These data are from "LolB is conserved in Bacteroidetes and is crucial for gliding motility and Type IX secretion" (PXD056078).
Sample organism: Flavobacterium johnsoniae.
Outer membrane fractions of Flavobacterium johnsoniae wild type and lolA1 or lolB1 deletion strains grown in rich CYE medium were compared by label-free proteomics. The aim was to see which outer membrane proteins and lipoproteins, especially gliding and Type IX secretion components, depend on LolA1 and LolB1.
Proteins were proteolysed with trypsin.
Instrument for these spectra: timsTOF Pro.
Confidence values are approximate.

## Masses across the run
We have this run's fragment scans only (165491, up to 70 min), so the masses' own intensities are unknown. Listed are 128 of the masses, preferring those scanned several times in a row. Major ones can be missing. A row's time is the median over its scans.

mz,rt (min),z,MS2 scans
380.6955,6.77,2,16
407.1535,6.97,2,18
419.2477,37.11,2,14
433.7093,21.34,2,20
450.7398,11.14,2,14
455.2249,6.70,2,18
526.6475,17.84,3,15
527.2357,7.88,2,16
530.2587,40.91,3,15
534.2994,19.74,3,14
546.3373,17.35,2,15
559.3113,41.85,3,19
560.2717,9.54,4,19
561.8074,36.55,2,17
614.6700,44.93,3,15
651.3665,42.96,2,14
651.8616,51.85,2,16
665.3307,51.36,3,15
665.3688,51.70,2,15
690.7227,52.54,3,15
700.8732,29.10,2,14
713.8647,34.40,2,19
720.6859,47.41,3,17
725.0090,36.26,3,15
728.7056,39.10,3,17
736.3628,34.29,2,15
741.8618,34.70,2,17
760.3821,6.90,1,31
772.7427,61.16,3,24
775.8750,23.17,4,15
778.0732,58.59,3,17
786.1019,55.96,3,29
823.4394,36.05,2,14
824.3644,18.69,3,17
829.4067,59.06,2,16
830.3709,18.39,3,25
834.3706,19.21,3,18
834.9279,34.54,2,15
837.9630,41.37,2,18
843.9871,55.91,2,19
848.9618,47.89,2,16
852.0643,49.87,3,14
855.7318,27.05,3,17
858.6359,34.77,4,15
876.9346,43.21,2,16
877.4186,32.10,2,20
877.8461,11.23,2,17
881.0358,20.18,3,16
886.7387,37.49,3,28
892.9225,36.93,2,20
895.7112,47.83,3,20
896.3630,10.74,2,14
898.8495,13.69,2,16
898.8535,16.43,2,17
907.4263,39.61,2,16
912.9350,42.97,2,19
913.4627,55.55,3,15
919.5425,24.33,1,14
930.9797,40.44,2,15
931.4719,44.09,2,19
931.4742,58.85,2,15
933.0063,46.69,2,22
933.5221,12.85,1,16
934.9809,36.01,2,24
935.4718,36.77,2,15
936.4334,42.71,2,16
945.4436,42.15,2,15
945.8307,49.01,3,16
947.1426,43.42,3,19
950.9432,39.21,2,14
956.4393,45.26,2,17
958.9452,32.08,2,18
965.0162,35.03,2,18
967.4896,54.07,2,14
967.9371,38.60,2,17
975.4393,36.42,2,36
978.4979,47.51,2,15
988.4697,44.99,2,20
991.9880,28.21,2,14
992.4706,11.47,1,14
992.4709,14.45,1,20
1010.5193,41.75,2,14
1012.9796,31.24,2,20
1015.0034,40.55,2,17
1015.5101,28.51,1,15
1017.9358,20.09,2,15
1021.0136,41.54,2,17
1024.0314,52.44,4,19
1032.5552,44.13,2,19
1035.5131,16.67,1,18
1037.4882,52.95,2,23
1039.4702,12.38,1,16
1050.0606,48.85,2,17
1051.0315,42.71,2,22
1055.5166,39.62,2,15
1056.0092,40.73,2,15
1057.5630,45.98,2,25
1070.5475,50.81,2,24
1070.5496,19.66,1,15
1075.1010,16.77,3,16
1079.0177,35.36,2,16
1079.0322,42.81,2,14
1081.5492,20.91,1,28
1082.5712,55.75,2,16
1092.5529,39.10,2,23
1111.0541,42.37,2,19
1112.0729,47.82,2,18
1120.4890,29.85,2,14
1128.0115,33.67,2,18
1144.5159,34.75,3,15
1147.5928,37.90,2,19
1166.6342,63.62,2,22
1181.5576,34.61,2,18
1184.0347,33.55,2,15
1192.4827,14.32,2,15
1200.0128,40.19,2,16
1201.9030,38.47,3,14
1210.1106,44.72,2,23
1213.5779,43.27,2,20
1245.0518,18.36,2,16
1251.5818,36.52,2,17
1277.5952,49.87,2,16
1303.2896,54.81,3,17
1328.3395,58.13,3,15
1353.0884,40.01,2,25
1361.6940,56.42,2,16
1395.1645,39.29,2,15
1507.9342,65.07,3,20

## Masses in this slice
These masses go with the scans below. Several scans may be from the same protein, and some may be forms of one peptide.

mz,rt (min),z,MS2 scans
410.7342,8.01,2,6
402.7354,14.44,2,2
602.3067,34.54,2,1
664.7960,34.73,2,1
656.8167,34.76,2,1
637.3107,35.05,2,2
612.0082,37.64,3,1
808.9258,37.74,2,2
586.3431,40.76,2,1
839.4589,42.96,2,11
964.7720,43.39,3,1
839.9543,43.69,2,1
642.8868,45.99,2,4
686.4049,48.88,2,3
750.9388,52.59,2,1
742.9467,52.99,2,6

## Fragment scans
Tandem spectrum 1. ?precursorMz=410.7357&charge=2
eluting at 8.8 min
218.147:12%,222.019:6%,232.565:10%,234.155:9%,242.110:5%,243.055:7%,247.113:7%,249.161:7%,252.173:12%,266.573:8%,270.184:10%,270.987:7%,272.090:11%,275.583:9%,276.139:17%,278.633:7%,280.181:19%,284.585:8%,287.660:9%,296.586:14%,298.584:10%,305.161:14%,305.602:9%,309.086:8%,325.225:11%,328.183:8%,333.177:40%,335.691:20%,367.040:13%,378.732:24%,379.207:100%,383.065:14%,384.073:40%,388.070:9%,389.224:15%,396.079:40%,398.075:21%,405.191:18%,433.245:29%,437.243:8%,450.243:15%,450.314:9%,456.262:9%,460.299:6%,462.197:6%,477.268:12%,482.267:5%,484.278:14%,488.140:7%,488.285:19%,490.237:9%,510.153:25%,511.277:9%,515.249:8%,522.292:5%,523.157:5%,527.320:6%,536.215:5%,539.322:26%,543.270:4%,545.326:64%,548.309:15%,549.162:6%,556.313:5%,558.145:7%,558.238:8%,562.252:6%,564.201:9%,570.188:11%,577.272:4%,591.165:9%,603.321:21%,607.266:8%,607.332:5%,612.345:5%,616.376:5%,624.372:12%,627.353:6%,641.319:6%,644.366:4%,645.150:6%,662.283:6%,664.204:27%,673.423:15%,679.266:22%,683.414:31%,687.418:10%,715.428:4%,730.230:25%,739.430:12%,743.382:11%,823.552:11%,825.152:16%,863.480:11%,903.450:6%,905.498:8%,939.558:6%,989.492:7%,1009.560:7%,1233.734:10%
Assignments:
  218.147 y2
  333.177 y3
  545.326 y5
  673.423 y6
  276.139 b2
  389.224 b3
  488.285 b4
  603.321 b5
  527.320 y5-H2O
  325.225 b3-CH4SO
  539.322 b5-CH4SO
  378.732 parent-CH4SO²⁺
Top candidate: M(ox)KLVDAK
Confidence: 0.95
Protein: SusC-like TonB-dependent receptor (Fjoh_0403, A5FMY7)

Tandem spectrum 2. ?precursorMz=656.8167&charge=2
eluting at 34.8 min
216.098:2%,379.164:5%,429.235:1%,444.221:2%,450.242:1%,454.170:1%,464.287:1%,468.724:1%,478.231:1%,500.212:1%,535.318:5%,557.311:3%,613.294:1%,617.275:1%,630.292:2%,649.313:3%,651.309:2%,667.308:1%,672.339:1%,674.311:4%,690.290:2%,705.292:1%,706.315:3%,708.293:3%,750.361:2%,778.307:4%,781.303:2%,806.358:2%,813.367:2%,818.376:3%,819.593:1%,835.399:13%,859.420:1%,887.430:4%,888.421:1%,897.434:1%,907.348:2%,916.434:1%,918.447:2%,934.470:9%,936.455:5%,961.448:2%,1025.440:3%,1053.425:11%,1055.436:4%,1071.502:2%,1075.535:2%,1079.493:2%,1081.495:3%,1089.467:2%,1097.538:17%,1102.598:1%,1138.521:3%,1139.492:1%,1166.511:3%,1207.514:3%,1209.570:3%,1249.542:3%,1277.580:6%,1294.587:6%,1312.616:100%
Assignments:
  464.287 y4
  535.318 y5
  672.339 y6
  835.399 y7
  934.470 y8
  1097.538 y9
  613.294 y10²⁺
  216.098 b2
  379.164 b3
  478.231 b4
  778.307 b6
  1053.425 b9
  1166.511 b10
  818.376 y7-NH3
  1025.440 a9
  1138.521 a10
  1312.616 parent
Top candidate: SQYVYDAGFIK with a sodium ion in place of a proton (+21.982 Da) (unlocalised)
Confidence: 0.90
Protein: SusC-like TonB-dependent receptor (Fjoh_0403, A5FMY7)

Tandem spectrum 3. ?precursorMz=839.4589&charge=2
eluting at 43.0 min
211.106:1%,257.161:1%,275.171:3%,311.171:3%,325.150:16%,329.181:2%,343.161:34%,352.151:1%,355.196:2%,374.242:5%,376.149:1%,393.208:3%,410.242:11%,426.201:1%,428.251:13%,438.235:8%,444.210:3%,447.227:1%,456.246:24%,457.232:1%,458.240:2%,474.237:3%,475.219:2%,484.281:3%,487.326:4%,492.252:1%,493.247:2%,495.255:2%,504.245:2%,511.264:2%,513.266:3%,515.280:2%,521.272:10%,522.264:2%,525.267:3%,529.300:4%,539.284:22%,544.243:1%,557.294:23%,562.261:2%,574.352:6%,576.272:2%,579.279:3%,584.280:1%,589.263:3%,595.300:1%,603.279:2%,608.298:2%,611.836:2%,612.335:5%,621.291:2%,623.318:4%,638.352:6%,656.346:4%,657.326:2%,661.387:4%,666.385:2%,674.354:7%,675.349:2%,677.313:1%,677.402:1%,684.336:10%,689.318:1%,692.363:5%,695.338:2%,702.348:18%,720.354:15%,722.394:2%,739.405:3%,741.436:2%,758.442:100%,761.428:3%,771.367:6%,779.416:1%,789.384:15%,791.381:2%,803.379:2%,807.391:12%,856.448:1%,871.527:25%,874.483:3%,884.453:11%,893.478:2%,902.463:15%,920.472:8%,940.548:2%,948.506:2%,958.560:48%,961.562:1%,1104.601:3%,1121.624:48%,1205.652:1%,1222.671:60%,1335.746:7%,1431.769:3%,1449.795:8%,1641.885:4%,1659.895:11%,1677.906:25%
Assignments:
  275.171 y2
  374.242 y3
  487.326 y4
  574.352 y5
  661.387 y6
  758.442 y7
  871.527 y8
  958.560 y9
  1121.624 y10
  1222.671 y11
  611.836 y11²⁺
  1335.746 y12
  1449.795 y13
  343.161 b3
  456.246 b4
  557.294 b5
  720.354 b6
  807.391 b7
  920.472 b8
  257.161 y2-H2O
  940.548 y9-H2O
  1104.601 y10-NH3
  1205.652 y11-NH3
  1431.769 y13-H2O
  211.106 b2-H2O
  325.150 b3-H2O
  438.235 b4-H2O
  539.284 b5-H2O
  702.348 b6-H2O
  789.384 b7-H2O
  902.463 b8-H2O
  428.251 a4
  529.300 a5
  692.363 a6
  1677.906 parent
  311.171 internal-NIT-H2O
  329.181 internal-NIT
  352.151 internal-TYS
  484.281 internal-PSSLV
  612.335 internal-PSSLVQ
Top candidate: EVNITYSLPSSLVQK
Confidence: 0.99
Protein: SusC-like TonB-dependent receptor (Fjoh_0403, A5FMY7)

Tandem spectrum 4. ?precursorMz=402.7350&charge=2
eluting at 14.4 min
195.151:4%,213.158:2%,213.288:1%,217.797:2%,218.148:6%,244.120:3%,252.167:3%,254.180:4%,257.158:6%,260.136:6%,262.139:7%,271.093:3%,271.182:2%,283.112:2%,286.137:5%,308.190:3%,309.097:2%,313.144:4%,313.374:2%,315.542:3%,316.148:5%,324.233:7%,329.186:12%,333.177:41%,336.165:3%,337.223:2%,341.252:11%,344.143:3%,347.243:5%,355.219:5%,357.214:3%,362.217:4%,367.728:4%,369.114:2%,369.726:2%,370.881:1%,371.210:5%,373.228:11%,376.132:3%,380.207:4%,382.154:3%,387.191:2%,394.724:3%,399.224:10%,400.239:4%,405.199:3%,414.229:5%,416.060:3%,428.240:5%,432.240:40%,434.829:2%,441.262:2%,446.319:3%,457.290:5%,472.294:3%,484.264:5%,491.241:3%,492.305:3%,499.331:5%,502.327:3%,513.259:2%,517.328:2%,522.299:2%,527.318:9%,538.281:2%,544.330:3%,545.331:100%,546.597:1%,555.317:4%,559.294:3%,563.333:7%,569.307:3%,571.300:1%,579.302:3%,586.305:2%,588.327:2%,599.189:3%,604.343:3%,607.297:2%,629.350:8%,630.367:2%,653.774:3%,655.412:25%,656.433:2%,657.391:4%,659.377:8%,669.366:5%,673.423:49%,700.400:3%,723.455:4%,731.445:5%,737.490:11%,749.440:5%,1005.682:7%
Relative to scan 1, the neutral mass is about 16.00 Da lighter. The peaks in common include that scan's y2, y3, y5 and y6. Shifted by that mass: scan 1's b3 to 373.228, b4 to 472.294.
Assignments:
  218.148 y2
  333.177 y3
  432.240 y4
  545.331 y5
  673.423 y6
  373.228 b3
  472.294 b4
  316.148 y3-NH3
  414.229 y4-H2O
  527.318 y5-H2O
  655.412 y6-H2O
  355.219 b3-H2O
  569.307 b5-H2O
  213.158 internal-LV
  286.137 internal-VDA
  341.252 internal-KLV
  399.224 internal-LVDA
Top candidate: MKLVDAK
Confidence: 0.99
Protein: SusC-like TonB-dependent receptor (Fjoh_0403, A5FMY7)

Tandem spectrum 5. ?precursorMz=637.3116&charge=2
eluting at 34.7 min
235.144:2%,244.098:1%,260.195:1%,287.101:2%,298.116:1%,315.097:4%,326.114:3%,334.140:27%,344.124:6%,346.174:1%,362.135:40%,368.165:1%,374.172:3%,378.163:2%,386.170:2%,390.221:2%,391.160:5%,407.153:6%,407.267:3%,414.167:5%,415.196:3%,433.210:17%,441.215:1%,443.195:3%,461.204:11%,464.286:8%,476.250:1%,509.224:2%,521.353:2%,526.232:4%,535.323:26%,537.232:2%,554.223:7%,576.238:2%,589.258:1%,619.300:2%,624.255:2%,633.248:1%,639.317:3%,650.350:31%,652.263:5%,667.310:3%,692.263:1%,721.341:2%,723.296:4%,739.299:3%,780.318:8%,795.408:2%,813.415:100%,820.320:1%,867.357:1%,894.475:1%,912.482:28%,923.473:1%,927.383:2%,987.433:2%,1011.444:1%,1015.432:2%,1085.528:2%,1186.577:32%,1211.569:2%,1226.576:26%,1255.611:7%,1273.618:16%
Against scan 2, the neutral mass is about 39.01 Da lighter. Shared peaks include scan 2's y4 and y5. Shifted by that mass: scan 2's b6 to 739.299.
Assignments:
  260.195 y2
  407.267 y3
  464.286 y4
  535.323 y5
  650.350 y6
  813.415 y7
  912.482 y8
  1186.577 y10
  362.135 b3
  461.204 b4
  739.299 b6
  867.357 b8
  795.408 y7-H2O
  894.475 y8-H2O
  344.124 b3-H2O
  443.195 b4-H2O
  334.140 a3
  433.210 a4
  374.172 internal-Q(-nh3)YV
  378.163 internal-VYD
  391.160 internal-DAGF
  407.153 internal-YDAG
  537.232 internal-Q(-nh3)YVY
Top candidate: SQ(-nh3)YVYDAGFIK
Confidence: 0.70
Protein: SusC-like TonB-dependent receptor (Fjoh_0403, A5FMY7), if the peptide is right

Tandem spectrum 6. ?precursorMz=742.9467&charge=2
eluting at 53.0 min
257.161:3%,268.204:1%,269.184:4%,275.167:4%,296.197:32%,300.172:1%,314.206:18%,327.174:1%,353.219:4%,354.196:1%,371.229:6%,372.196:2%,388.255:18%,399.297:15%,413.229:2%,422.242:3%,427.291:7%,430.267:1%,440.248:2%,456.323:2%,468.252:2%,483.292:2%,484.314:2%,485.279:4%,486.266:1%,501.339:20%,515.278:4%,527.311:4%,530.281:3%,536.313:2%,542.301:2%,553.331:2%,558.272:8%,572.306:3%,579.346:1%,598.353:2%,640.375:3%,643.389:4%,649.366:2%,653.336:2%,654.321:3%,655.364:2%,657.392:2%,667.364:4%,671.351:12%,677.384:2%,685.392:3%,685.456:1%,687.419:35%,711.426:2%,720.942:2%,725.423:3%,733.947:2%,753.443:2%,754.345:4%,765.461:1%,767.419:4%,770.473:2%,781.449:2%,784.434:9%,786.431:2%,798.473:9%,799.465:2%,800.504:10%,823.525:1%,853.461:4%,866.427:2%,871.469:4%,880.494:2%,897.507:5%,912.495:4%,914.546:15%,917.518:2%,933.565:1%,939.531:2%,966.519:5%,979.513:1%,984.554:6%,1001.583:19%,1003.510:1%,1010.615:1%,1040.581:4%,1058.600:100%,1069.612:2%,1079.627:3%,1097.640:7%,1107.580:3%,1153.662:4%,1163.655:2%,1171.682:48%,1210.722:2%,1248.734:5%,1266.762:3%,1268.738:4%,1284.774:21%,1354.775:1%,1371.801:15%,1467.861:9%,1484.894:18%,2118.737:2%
Assignments:
  275.167 y2
  388.255 y3
  501.339 y4
  687.419 y5
  800.504 y6
  914.546 y7
  1001.583 y8
  1058.600 y9
  1171.682 y10
  1284.774 y11
  1371.801 y12
  314.206 b3
  427.291 b4
  484.314 b5
  685.392 b7
  798.473 b8
  984.554 b9
  1097.640 b10
  1210.722 b11
  257.161 y2-H2O
  371.229 y3-NH3
  1040.581 y9-H2O
  1153.662 y10-H2O
  1266.762 y11-H2O
  1354.775 y12-NH3
  296.197 b3-H2O
  553.331 b6-H2O
  781.449 b8-NH3
  1079.627 b10-H2O
  399.297 a4
  657.392 a7
  770.473 a8
  733.947 parent-H2O²⁺
  1484.894 parent
  300.172 internal-LW
Top candidate: ISLIGSNLWIIQK
Confidence: 0.99
Protein: SusC-like TonB-dependent receptor (Fjoh_0403, A5FMY7)

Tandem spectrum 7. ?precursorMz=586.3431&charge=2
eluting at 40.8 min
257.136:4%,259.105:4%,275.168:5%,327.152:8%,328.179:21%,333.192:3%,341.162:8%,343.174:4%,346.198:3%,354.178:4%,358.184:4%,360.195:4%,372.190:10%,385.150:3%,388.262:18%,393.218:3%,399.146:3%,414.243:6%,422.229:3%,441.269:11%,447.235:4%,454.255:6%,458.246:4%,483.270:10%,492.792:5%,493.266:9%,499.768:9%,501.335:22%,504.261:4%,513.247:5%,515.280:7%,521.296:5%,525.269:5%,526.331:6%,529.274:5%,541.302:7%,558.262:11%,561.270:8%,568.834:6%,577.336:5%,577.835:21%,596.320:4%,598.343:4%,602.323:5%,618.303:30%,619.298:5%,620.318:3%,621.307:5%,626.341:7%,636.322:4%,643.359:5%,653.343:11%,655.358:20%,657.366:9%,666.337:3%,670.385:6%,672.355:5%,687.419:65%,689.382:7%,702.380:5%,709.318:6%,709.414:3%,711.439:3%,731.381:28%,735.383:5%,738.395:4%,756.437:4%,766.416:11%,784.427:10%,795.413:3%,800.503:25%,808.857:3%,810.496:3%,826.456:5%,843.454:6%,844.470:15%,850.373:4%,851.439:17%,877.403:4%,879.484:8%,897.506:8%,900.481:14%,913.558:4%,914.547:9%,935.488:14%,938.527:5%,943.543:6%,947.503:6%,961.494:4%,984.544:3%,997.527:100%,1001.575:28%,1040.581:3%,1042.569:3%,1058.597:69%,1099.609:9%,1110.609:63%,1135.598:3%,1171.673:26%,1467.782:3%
Compared with scan 6, the neutral mass is about 313.21 Da lighter. The peaks in common include that scan's y2, y3, y4, y5, y6, y7, y8 and y9. Moved by the same mass: scan 6's b7 to 372.190 (b4 here), b10 to 784.427 (b7 here), b11 to 897.506 (b8 here).
Assignments:
  275.168 y2
  388.262 y3
  501.335 y4
  687.419 y5
  800.503 y6
  914.547 y7
  1001.575 y8
  1058.597 y9
  372.190 b4
  784.427 b7
  897.506 b8
  670.385 y5-NH3
  984.544 y8-NH3
  1040.581 y9-H2O
  521.296 y9-NH3²⁺
  354.178 b4-H2O
  653.343 b6-H2O
  766.416 b7-H2O
  756.437 a7
  577.336 parent-H2O²⁺
  577.835 parent-NH3²⁺
  1171.673 parent
  259.105 internal-GSN
Top candidate: IGSNLWIIQK
Confidence: 0.99
Protein: SusC-like TonB-dependent receptor (Fjoh_0403, A5FMY7)

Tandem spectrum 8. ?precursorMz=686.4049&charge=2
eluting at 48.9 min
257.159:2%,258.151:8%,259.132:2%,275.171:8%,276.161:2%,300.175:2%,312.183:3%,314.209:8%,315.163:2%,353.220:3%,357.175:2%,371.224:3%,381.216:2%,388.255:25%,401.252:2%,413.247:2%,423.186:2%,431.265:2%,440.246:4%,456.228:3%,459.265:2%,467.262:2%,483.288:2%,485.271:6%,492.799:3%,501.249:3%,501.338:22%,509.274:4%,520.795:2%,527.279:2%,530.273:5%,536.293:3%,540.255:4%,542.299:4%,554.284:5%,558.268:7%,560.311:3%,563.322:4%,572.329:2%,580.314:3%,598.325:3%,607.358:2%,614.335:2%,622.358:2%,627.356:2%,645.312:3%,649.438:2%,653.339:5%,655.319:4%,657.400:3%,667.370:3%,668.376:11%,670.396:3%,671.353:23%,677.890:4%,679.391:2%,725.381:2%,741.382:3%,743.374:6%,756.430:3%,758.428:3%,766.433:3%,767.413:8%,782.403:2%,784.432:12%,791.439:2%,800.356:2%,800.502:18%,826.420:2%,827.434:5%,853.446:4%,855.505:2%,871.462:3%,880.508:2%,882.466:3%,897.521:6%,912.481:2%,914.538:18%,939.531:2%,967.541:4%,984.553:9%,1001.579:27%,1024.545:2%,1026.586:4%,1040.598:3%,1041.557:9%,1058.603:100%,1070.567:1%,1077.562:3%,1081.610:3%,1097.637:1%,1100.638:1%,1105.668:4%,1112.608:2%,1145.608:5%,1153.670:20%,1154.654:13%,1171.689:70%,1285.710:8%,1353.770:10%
Relative to scan 6, the neutral mass is about 113.08 Da lighter. Recurring here: scan 6's y2, y3, y4, y6, y7, y8, y9 and y10. Moved by the same mass: scan 6's b4 to 314.209 (b3 here), b5 to 371.224 (b4 here), b9 to 871.462 (b8 here), b10 to 984.553 (b9 here), b11 to 1097.637 (b10 here).
Assignments:
  275.171 y2
  388.255 y3
  501.338 y4
  800.502 y6
  914.538 y7
  1001.579 y8
  1058.603 y9
  1171.689 y10
  314.209 b3
  371.224 b4
  871.462 b8
  984.553 b9
  1097.637 b10
  257.159 y2-H2O
  670.396 y5-NH3
  897.521 y7-NH3
  1040.598 y9-H2O
  1041.557 y9-NH3
  520.795 y9-H2O²⁺
  1153.670 y10-H2O
  1154.654 y10-NH3
  353.220 b4-H2O
  440.246 b5-H2O
  554.284 b6-H2O
  667.370 b7-H2O
  853.446 b8-H2O
  967.541 b9-NH3
  677.890 parent-NH3²⁺
  501.249 internal-SNLW
Top candidate: SLIGSNLWIIQK
Confidence: 0.99
Protein: SusC-like TonB-dependent receptor (Fjoh_0403, A5FMY7)

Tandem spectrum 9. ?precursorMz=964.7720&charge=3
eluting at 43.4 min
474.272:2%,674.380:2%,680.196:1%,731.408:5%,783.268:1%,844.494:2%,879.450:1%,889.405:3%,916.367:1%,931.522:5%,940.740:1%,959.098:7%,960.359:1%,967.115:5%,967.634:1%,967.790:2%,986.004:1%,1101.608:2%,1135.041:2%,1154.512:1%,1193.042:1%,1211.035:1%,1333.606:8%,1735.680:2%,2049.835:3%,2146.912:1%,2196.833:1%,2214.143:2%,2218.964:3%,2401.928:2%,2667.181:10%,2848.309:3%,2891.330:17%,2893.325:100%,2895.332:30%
Assignments:
  474.272 y4
  674.380 y6
  731.408 y7
  844.494 y8
  931.522 y9
  1101.608 y11
  2214.143 y23
  2218.964 b23
  986.004 y21-NH3²⁺
  959.098 parent-NH3³⁺
Top candidate: NIPDADPESGLGSNVGSQGLSIGSLPTTR plus an iron(III) ion in place of three protons (+52.911 Da), site not determined
Confidence: 0.40
Protein: SusC-like TonB-dependent receptor (Fjoh_0403, A5FMY7), if the peptide is right

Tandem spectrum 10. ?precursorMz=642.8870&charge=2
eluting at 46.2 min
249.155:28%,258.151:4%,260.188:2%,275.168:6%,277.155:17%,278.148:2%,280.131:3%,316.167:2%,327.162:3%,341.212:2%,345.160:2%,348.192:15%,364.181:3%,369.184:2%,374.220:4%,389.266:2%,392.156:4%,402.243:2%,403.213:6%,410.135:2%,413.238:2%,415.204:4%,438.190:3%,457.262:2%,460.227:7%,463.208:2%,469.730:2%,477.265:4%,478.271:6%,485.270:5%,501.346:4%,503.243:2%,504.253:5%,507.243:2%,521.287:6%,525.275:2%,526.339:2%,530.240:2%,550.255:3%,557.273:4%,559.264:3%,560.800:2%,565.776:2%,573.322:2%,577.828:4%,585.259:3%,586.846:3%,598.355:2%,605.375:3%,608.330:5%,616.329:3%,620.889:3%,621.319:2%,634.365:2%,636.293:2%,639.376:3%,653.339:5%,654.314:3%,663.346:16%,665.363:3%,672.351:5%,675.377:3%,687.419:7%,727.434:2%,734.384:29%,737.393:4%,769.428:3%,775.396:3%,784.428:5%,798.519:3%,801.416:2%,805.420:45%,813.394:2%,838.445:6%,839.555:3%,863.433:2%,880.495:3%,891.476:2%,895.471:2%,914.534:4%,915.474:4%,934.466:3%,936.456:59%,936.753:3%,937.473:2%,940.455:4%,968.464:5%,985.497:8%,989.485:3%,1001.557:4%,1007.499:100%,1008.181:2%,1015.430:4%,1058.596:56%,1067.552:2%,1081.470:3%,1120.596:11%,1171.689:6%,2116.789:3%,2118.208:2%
Relative to scan 8, this peptide measures about 87.04 Da lighter. Recurring here: that scan's y2, y4, y7, y9 and y10. Shifted by that mass: that scan's b8 to 784.428 (b7 here).
Assignments:
  275.168 y2
  501.346 y4
  687.419 y5
  914.534 y7
  1058.596 y9
  1171.689 y10
  485.270 b5
  598.355 b6
  784.428 b7
  521.287 y9-NH3²⁺
  577.828 y10-NH3²⁺
  880.495 b8-NH3
  634.365 parent-NH3²⁺
Top candidate: LIGSNLWIIQK
Confidence: 0.99
Protein: SusC-like TonB-dependent receptor (Fjoh_0403, A5FMY7)

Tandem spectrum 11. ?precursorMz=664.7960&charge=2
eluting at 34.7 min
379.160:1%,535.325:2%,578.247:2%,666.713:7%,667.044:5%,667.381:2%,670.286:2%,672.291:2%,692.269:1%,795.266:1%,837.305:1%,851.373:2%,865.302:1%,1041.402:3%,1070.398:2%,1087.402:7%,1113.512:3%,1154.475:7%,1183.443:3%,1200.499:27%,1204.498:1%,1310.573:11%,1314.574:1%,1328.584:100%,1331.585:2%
Assignments:
  535.325 y5
  851.373 y7
  1113.512 y9
  379.160 b3
  865.302 b7
  670.286 y6-H2O
  837.305 a7
  1328.584 parent
Top candidate: SQYVYDAGFIK, carrying a calcium ion in place of two protons (+37.947 Da) at an undetermined site
Confidence: 0.40
Protein: SusC-like TonB-dependent receptor (Fjoh_0403, A5FMY7), if the peptide is right

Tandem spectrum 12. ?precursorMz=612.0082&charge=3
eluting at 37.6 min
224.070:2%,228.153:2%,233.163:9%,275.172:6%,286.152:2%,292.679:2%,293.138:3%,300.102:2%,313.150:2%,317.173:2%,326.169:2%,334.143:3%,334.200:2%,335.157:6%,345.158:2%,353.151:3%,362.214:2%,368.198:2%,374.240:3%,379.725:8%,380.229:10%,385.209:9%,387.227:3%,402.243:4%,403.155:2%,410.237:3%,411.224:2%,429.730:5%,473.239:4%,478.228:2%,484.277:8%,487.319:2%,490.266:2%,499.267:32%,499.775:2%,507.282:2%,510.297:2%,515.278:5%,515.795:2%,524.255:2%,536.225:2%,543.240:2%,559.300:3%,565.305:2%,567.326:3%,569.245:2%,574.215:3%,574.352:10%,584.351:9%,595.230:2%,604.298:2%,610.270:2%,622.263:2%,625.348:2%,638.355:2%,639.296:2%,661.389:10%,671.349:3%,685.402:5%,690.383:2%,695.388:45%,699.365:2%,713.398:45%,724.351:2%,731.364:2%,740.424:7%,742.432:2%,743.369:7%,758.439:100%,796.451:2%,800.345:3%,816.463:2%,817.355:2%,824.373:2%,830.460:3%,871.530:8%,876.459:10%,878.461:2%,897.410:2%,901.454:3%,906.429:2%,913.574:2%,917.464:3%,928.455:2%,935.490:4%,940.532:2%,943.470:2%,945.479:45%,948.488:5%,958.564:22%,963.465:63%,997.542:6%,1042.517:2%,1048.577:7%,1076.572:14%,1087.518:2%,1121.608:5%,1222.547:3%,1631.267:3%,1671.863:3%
Against scan 3, this peptide measures about 156.10 Da heavier. The peaks in common include that scan's y3, y4, y5, y6, y7, y8, y9 and y10. Shifted by that mass: scan 3's b3 to 499.267 (b4 here), b5 to 713.398 (b6 here), b6 to 876.459 (b7 here), b8 to 1076.572 (b9 here).
Assignments:
  275.172 y2
  374.240 y3
  487.319 y4
  574.352 y5
  661.389 y6
  758.439 y7
  379.725 y7²⁺
  871.530 y8
  958.564 y9
  1121.608 y10
  286.152 b2
  499.267 b4
  713.398 b6
  876.459 b7
  1076.572 b9
  740.424 y7-H2O
  940.532 y9-H2O
  830.460 y15-H2O²⁺
  368.198 b3-NH3
  695.388 b6-H2O
  429.730 b7-H2O²⁺
  945.479 b8-H2O
  473.239 b8-H2O²⁺
  685.402 a6
  1048.577 a9
  385.209 internal-SLPS
  387.227 internal-SSLV
  484.277 internal-PSSLV
Top candidate: REVNITYSLPSSLVQK
Confidence: 0.99
Protein: SusC-like TonB-dependent receptor (Fjoh_0403, A5FMY7)

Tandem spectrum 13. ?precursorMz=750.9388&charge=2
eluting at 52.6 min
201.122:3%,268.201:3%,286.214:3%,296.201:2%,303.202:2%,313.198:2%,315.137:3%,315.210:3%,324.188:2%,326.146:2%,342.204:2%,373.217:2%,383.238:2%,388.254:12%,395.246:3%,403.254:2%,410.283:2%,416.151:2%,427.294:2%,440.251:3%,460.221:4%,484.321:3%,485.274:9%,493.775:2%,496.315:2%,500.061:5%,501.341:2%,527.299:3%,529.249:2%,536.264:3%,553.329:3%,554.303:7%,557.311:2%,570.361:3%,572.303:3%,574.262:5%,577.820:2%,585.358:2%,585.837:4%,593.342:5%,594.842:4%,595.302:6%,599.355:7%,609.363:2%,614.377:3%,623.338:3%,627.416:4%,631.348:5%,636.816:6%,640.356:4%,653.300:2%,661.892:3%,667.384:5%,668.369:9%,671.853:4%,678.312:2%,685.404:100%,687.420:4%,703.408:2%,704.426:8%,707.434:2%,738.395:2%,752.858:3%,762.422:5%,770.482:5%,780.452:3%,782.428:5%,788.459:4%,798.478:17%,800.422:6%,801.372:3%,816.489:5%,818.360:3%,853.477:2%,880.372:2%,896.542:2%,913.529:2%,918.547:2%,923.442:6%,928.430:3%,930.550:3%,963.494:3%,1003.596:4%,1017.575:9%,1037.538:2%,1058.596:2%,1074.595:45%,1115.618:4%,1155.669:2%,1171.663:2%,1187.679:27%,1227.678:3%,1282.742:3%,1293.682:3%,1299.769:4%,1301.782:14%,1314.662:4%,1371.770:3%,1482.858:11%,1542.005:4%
Against scan 6, this peptide measures about 15.98 Da heavier. Recurring here: that scan's b4, b5, b8, y3 and y4. Shifted by that mass: that scan's y5 to 703.408, y6 to 816.489, y7 to 930.550, y8 to 1017.575, y9 to 1074.595.
Assignments:
  388.254 y3
  501.341 y4
  703.408 y5
  816.489 y6
  930.550 y7
  1017.575 y8
  1074.595 y9
  1187.679 y10
  201.122 b2
  427.294 b4
  484.321 b5
  798.478 b8
  913.529 y7-NH3
  585.837 y10-NH3²⁺
  1282.742 y11-H2O
  685.404 y12-H2O²⁺
  296.201 b3-H2O
  553.329 b6-H2O
  667.384 b7-H2O
  668.369 b7-NH3
  780.452 b8-H2O
  286.214 a3
  770.482 a8
  557.311 internal-W(ox)IIQ
Top candidate: ISLIGSNLW(ox)IIQK
Confidence: 0.90
Protein: SusC-like TonB-dependent receptor (Fjoh_0403, A5FMY7)

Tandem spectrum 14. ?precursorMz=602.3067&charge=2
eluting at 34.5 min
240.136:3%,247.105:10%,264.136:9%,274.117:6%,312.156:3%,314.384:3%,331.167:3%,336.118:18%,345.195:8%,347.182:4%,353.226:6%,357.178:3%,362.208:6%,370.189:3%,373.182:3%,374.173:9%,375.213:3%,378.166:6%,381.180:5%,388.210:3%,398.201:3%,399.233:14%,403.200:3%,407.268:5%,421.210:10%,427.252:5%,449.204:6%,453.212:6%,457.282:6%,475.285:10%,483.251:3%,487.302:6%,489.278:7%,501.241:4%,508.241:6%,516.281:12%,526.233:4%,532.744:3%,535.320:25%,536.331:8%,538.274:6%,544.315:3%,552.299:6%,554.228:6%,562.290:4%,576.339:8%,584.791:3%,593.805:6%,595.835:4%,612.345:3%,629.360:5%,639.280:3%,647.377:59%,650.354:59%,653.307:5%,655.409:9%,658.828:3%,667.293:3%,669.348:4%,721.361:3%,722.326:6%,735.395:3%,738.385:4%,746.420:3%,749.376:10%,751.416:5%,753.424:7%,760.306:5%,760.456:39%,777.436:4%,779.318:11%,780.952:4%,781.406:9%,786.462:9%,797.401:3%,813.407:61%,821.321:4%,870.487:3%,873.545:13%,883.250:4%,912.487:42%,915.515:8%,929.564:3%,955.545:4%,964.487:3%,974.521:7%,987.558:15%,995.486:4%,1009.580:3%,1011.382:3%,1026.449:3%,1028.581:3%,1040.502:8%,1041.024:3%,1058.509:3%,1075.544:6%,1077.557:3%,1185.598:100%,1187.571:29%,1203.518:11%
Assignments:
  407.268 y3
  535.320 y5
  650.354 y6
  813.407 y7
  912.487 y8
  1075.544 y9
  538.274 y9²⁺
  398.201 y7-H2O²⁺
  1058.509 y9-NH3
  274.117 b2-H2O
  373.182 b3-H2O
  374.173 b3-NH3
  722.326 b6-H2O
  264.136 a2
  378.166 internal-VYD
  449.204 internal-VYDA
Top candidate: QYVYDAGFIK
Confidence: 0.99
Protein: SusC-like TonB-dependent receptor (Fjoh_0403, A5FMY7)

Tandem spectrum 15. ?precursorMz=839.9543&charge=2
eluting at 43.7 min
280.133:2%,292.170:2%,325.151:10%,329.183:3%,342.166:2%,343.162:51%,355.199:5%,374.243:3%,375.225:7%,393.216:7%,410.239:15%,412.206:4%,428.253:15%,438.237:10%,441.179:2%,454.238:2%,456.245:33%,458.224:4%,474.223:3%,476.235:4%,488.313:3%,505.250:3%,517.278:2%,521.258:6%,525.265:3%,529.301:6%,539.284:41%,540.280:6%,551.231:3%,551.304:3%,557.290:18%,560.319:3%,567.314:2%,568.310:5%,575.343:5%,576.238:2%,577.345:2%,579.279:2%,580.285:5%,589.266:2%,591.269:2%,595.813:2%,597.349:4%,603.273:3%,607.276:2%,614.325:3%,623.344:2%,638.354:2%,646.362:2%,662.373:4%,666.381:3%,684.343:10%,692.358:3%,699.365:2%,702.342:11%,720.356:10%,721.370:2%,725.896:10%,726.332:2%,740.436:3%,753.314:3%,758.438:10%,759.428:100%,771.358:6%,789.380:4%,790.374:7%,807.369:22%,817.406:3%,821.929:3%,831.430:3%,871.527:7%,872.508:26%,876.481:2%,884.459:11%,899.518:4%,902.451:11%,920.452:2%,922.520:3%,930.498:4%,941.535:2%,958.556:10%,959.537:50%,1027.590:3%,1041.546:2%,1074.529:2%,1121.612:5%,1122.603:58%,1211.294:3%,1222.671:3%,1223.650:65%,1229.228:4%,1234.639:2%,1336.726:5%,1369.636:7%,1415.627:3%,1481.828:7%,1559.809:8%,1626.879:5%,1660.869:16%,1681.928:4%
Relative to scan 3, the neutral mass is about 0.99 Da heavier. Recurring here: scan 3's b3, b4, b5 and b6. Shifted by that mass: scan 3's y3 to 375.225, y4 to 488.313, y5 to 575.343, y6 to 662.373, y7 to 759.428.
Assignments:
  375.225 y3
  488.313 y4
  575.343 y5
  662.373 y6
  759.428 y7
  872.508 y8
  959.537 y9
  1122.603 y10
  1223.650 y11
  1336.726 y12
  725.896 y13²⁺
  343.162 b3
  456.245 b4
  557.290 b5
  720.356 b6
  428.253 y8-NH3²⁺
  941.535 y9-H2O
  325.151 b3-H2O
  438.237 b4-H2O
  539.284 b5-H2O
  702.342 b6-H2O
  789.380 b7-H2O
  790.374 b7-NH3
  902.451 b8-H2O
  529.301 a5
  692.358 a6
  831.430 parent-NH3²⁺
  329.183 internal-NIT
Top candidate: EVNITYSLPSSLVQ(deam)K
Confidence: 0.98
Protein: SusC-like TonB-dependent receptor (Fjoh_0403, A5FMY7)

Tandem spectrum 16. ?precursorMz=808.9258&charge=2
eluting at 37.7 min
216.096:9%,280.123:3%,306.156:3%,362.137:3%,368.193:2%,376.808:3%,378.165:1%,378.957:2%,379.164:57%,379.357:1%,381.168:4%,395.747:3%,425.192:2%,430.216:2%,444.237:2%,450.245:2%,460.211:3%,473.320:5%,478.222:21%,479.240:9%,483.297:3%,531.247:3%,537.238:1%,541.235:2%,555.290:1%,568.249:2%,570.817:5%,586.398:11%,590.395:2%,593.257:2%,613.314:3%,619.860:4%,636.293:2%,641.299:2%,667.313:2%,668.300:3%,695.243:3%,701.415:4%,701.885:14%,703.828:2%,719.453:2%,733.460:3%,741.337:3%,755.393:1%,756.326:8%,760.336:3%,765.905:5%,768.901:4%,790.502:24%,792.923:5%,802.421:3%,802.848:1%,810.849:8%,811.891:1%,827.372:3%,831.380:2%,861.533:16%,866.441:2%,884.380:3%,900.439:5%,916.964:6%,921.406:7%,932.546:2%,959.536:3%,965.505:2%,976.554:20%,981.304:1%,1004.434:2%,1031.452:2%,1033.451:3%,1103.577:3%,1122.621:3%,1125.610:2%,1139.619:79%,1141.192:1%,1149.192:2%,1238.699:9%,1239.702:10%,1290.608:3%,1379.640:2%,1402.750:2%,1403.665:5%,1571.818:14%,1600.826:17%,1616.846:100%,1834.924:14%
Relative to scan 2, the neutral mass is about 304.22 Da heavier. Recurring here: scan 2's b2, b3 and b4. Shifted by that mass: scan 2's y6 to 976.554 (y8 here), y7 to 1139.619 (y9 here), y8 to 1238.699 (y10 here).
Assignments:
  473.320 y3
  586.398 y4
  733.460 y5
  790.502 y6
  395.747 y6²⁺
  861.533 y7
  976.554 y8
  1139.619 y9
  1238.699 y10
  619.860 y10²⁺
  216.096 b2
  379.164 b3
  478.222 b4
  641.299 b5
  756.326 b6
  827.372 b7
  884.380 b8
  1031.452 b9
  959.536 y8-NH3
  362.137 b3-NH3
  460.211 b4-H2O
  1616.846 parent
  378.165 internal-VYD
  1239.702 y10 13C
Top candidate: SQYVYDAGFIK(cam)LR
Confidence: 0.70
Protein: SusC-like TonB-dependent receptor (Fjoh_0403, A5FMY7), if the peptide is right

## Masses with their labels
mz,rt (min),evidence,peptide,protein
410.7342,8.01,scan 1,M(ox)KLVDAK,SusC-like TonB-dependent receptor (A5FMY7)
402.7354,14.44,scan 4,MKLVDAK,SusC-like TonB-dependent receptor (A5FMY7)
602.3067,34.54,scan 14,QYVYDAGFIK,SusC-like TonB-dependent receptor (A5FMY7)
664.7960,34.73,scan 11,SQYVYDAGFIK with a calcium ion in place of two protons (+37.947 Da); the site is not settled (only a guess),"SusC-like TonB-dependent receptor (A5FMY7), if the peptide is right"
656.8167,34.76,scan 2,"SQYVYDAGFIK plus a sodium ion in place of a proton (+21.982 Da), site not determined",SusC-like TonB-dependent receptor (A5FMY7)
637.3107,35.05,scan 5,SQ(-nh3)YVYDAGFIK (uncertain),"SusC-like TonB-dependent receptor (A5FMY7), if the peptide is right"
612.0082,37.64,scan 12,REVNITYSLPSSLVQK,SusC-like TonB-dependent receptor (A5FMY7)
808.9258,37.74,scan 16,SQYVYDAGFIK(cam)LR (uncertain),"SusC-like TonB-dependent receptor (A5FMY7), if the peptide is right"
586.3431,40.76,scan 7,IGSNLWIIQK,SusC-like TonB-dependent receptor (A5FMY7)
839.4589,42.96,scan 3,EVNITYSLPSSLVQK,SusC-like TonB-dependent receptor (A5FMY7)
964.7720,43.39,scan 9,NIPDADPESGLGSNVGSQGLSIGSLPTTR + an iron(III) ion in place of three protons (+52.911 Da) (site open) (only a guess),"SusC-like TonB-dependent receptor (A5FMY7), if the peptide is right"
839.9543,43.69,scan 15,EVNITYSLPSSLVQ(deam)K,SusC-like TonB-dependent receptor (A5FMY7)
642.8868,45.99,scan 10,LIGSNLWIIQK,SusC-like TonB-dependent receptor (A5FMY7)
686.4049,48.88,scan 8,SLIGSNLWIIQK,SusC-like TonB-dependent receptor (A5FMY7)
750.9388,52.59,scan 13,ISLIGSNLW(ox)IIQK,SusC-like TonB-dependent receptor (A5FMY7)
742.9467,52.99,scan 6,ISLIGSNLWIIQK,SusC-like TonB-dependent receptor (A5FMY7)

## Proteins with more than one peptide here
- Scans 1, 2, 3, 4, 6, 7, 8, 10, 12, 13, 14 and 15: 9 peptides of SusC-like TonB-dependent receptor (Fjoh_0403, A5FMY7). These scans cover residues 997-1007 and 1009-1044 of its 1083 residues. Scans 5, 9, 11 and 16 may belong here too.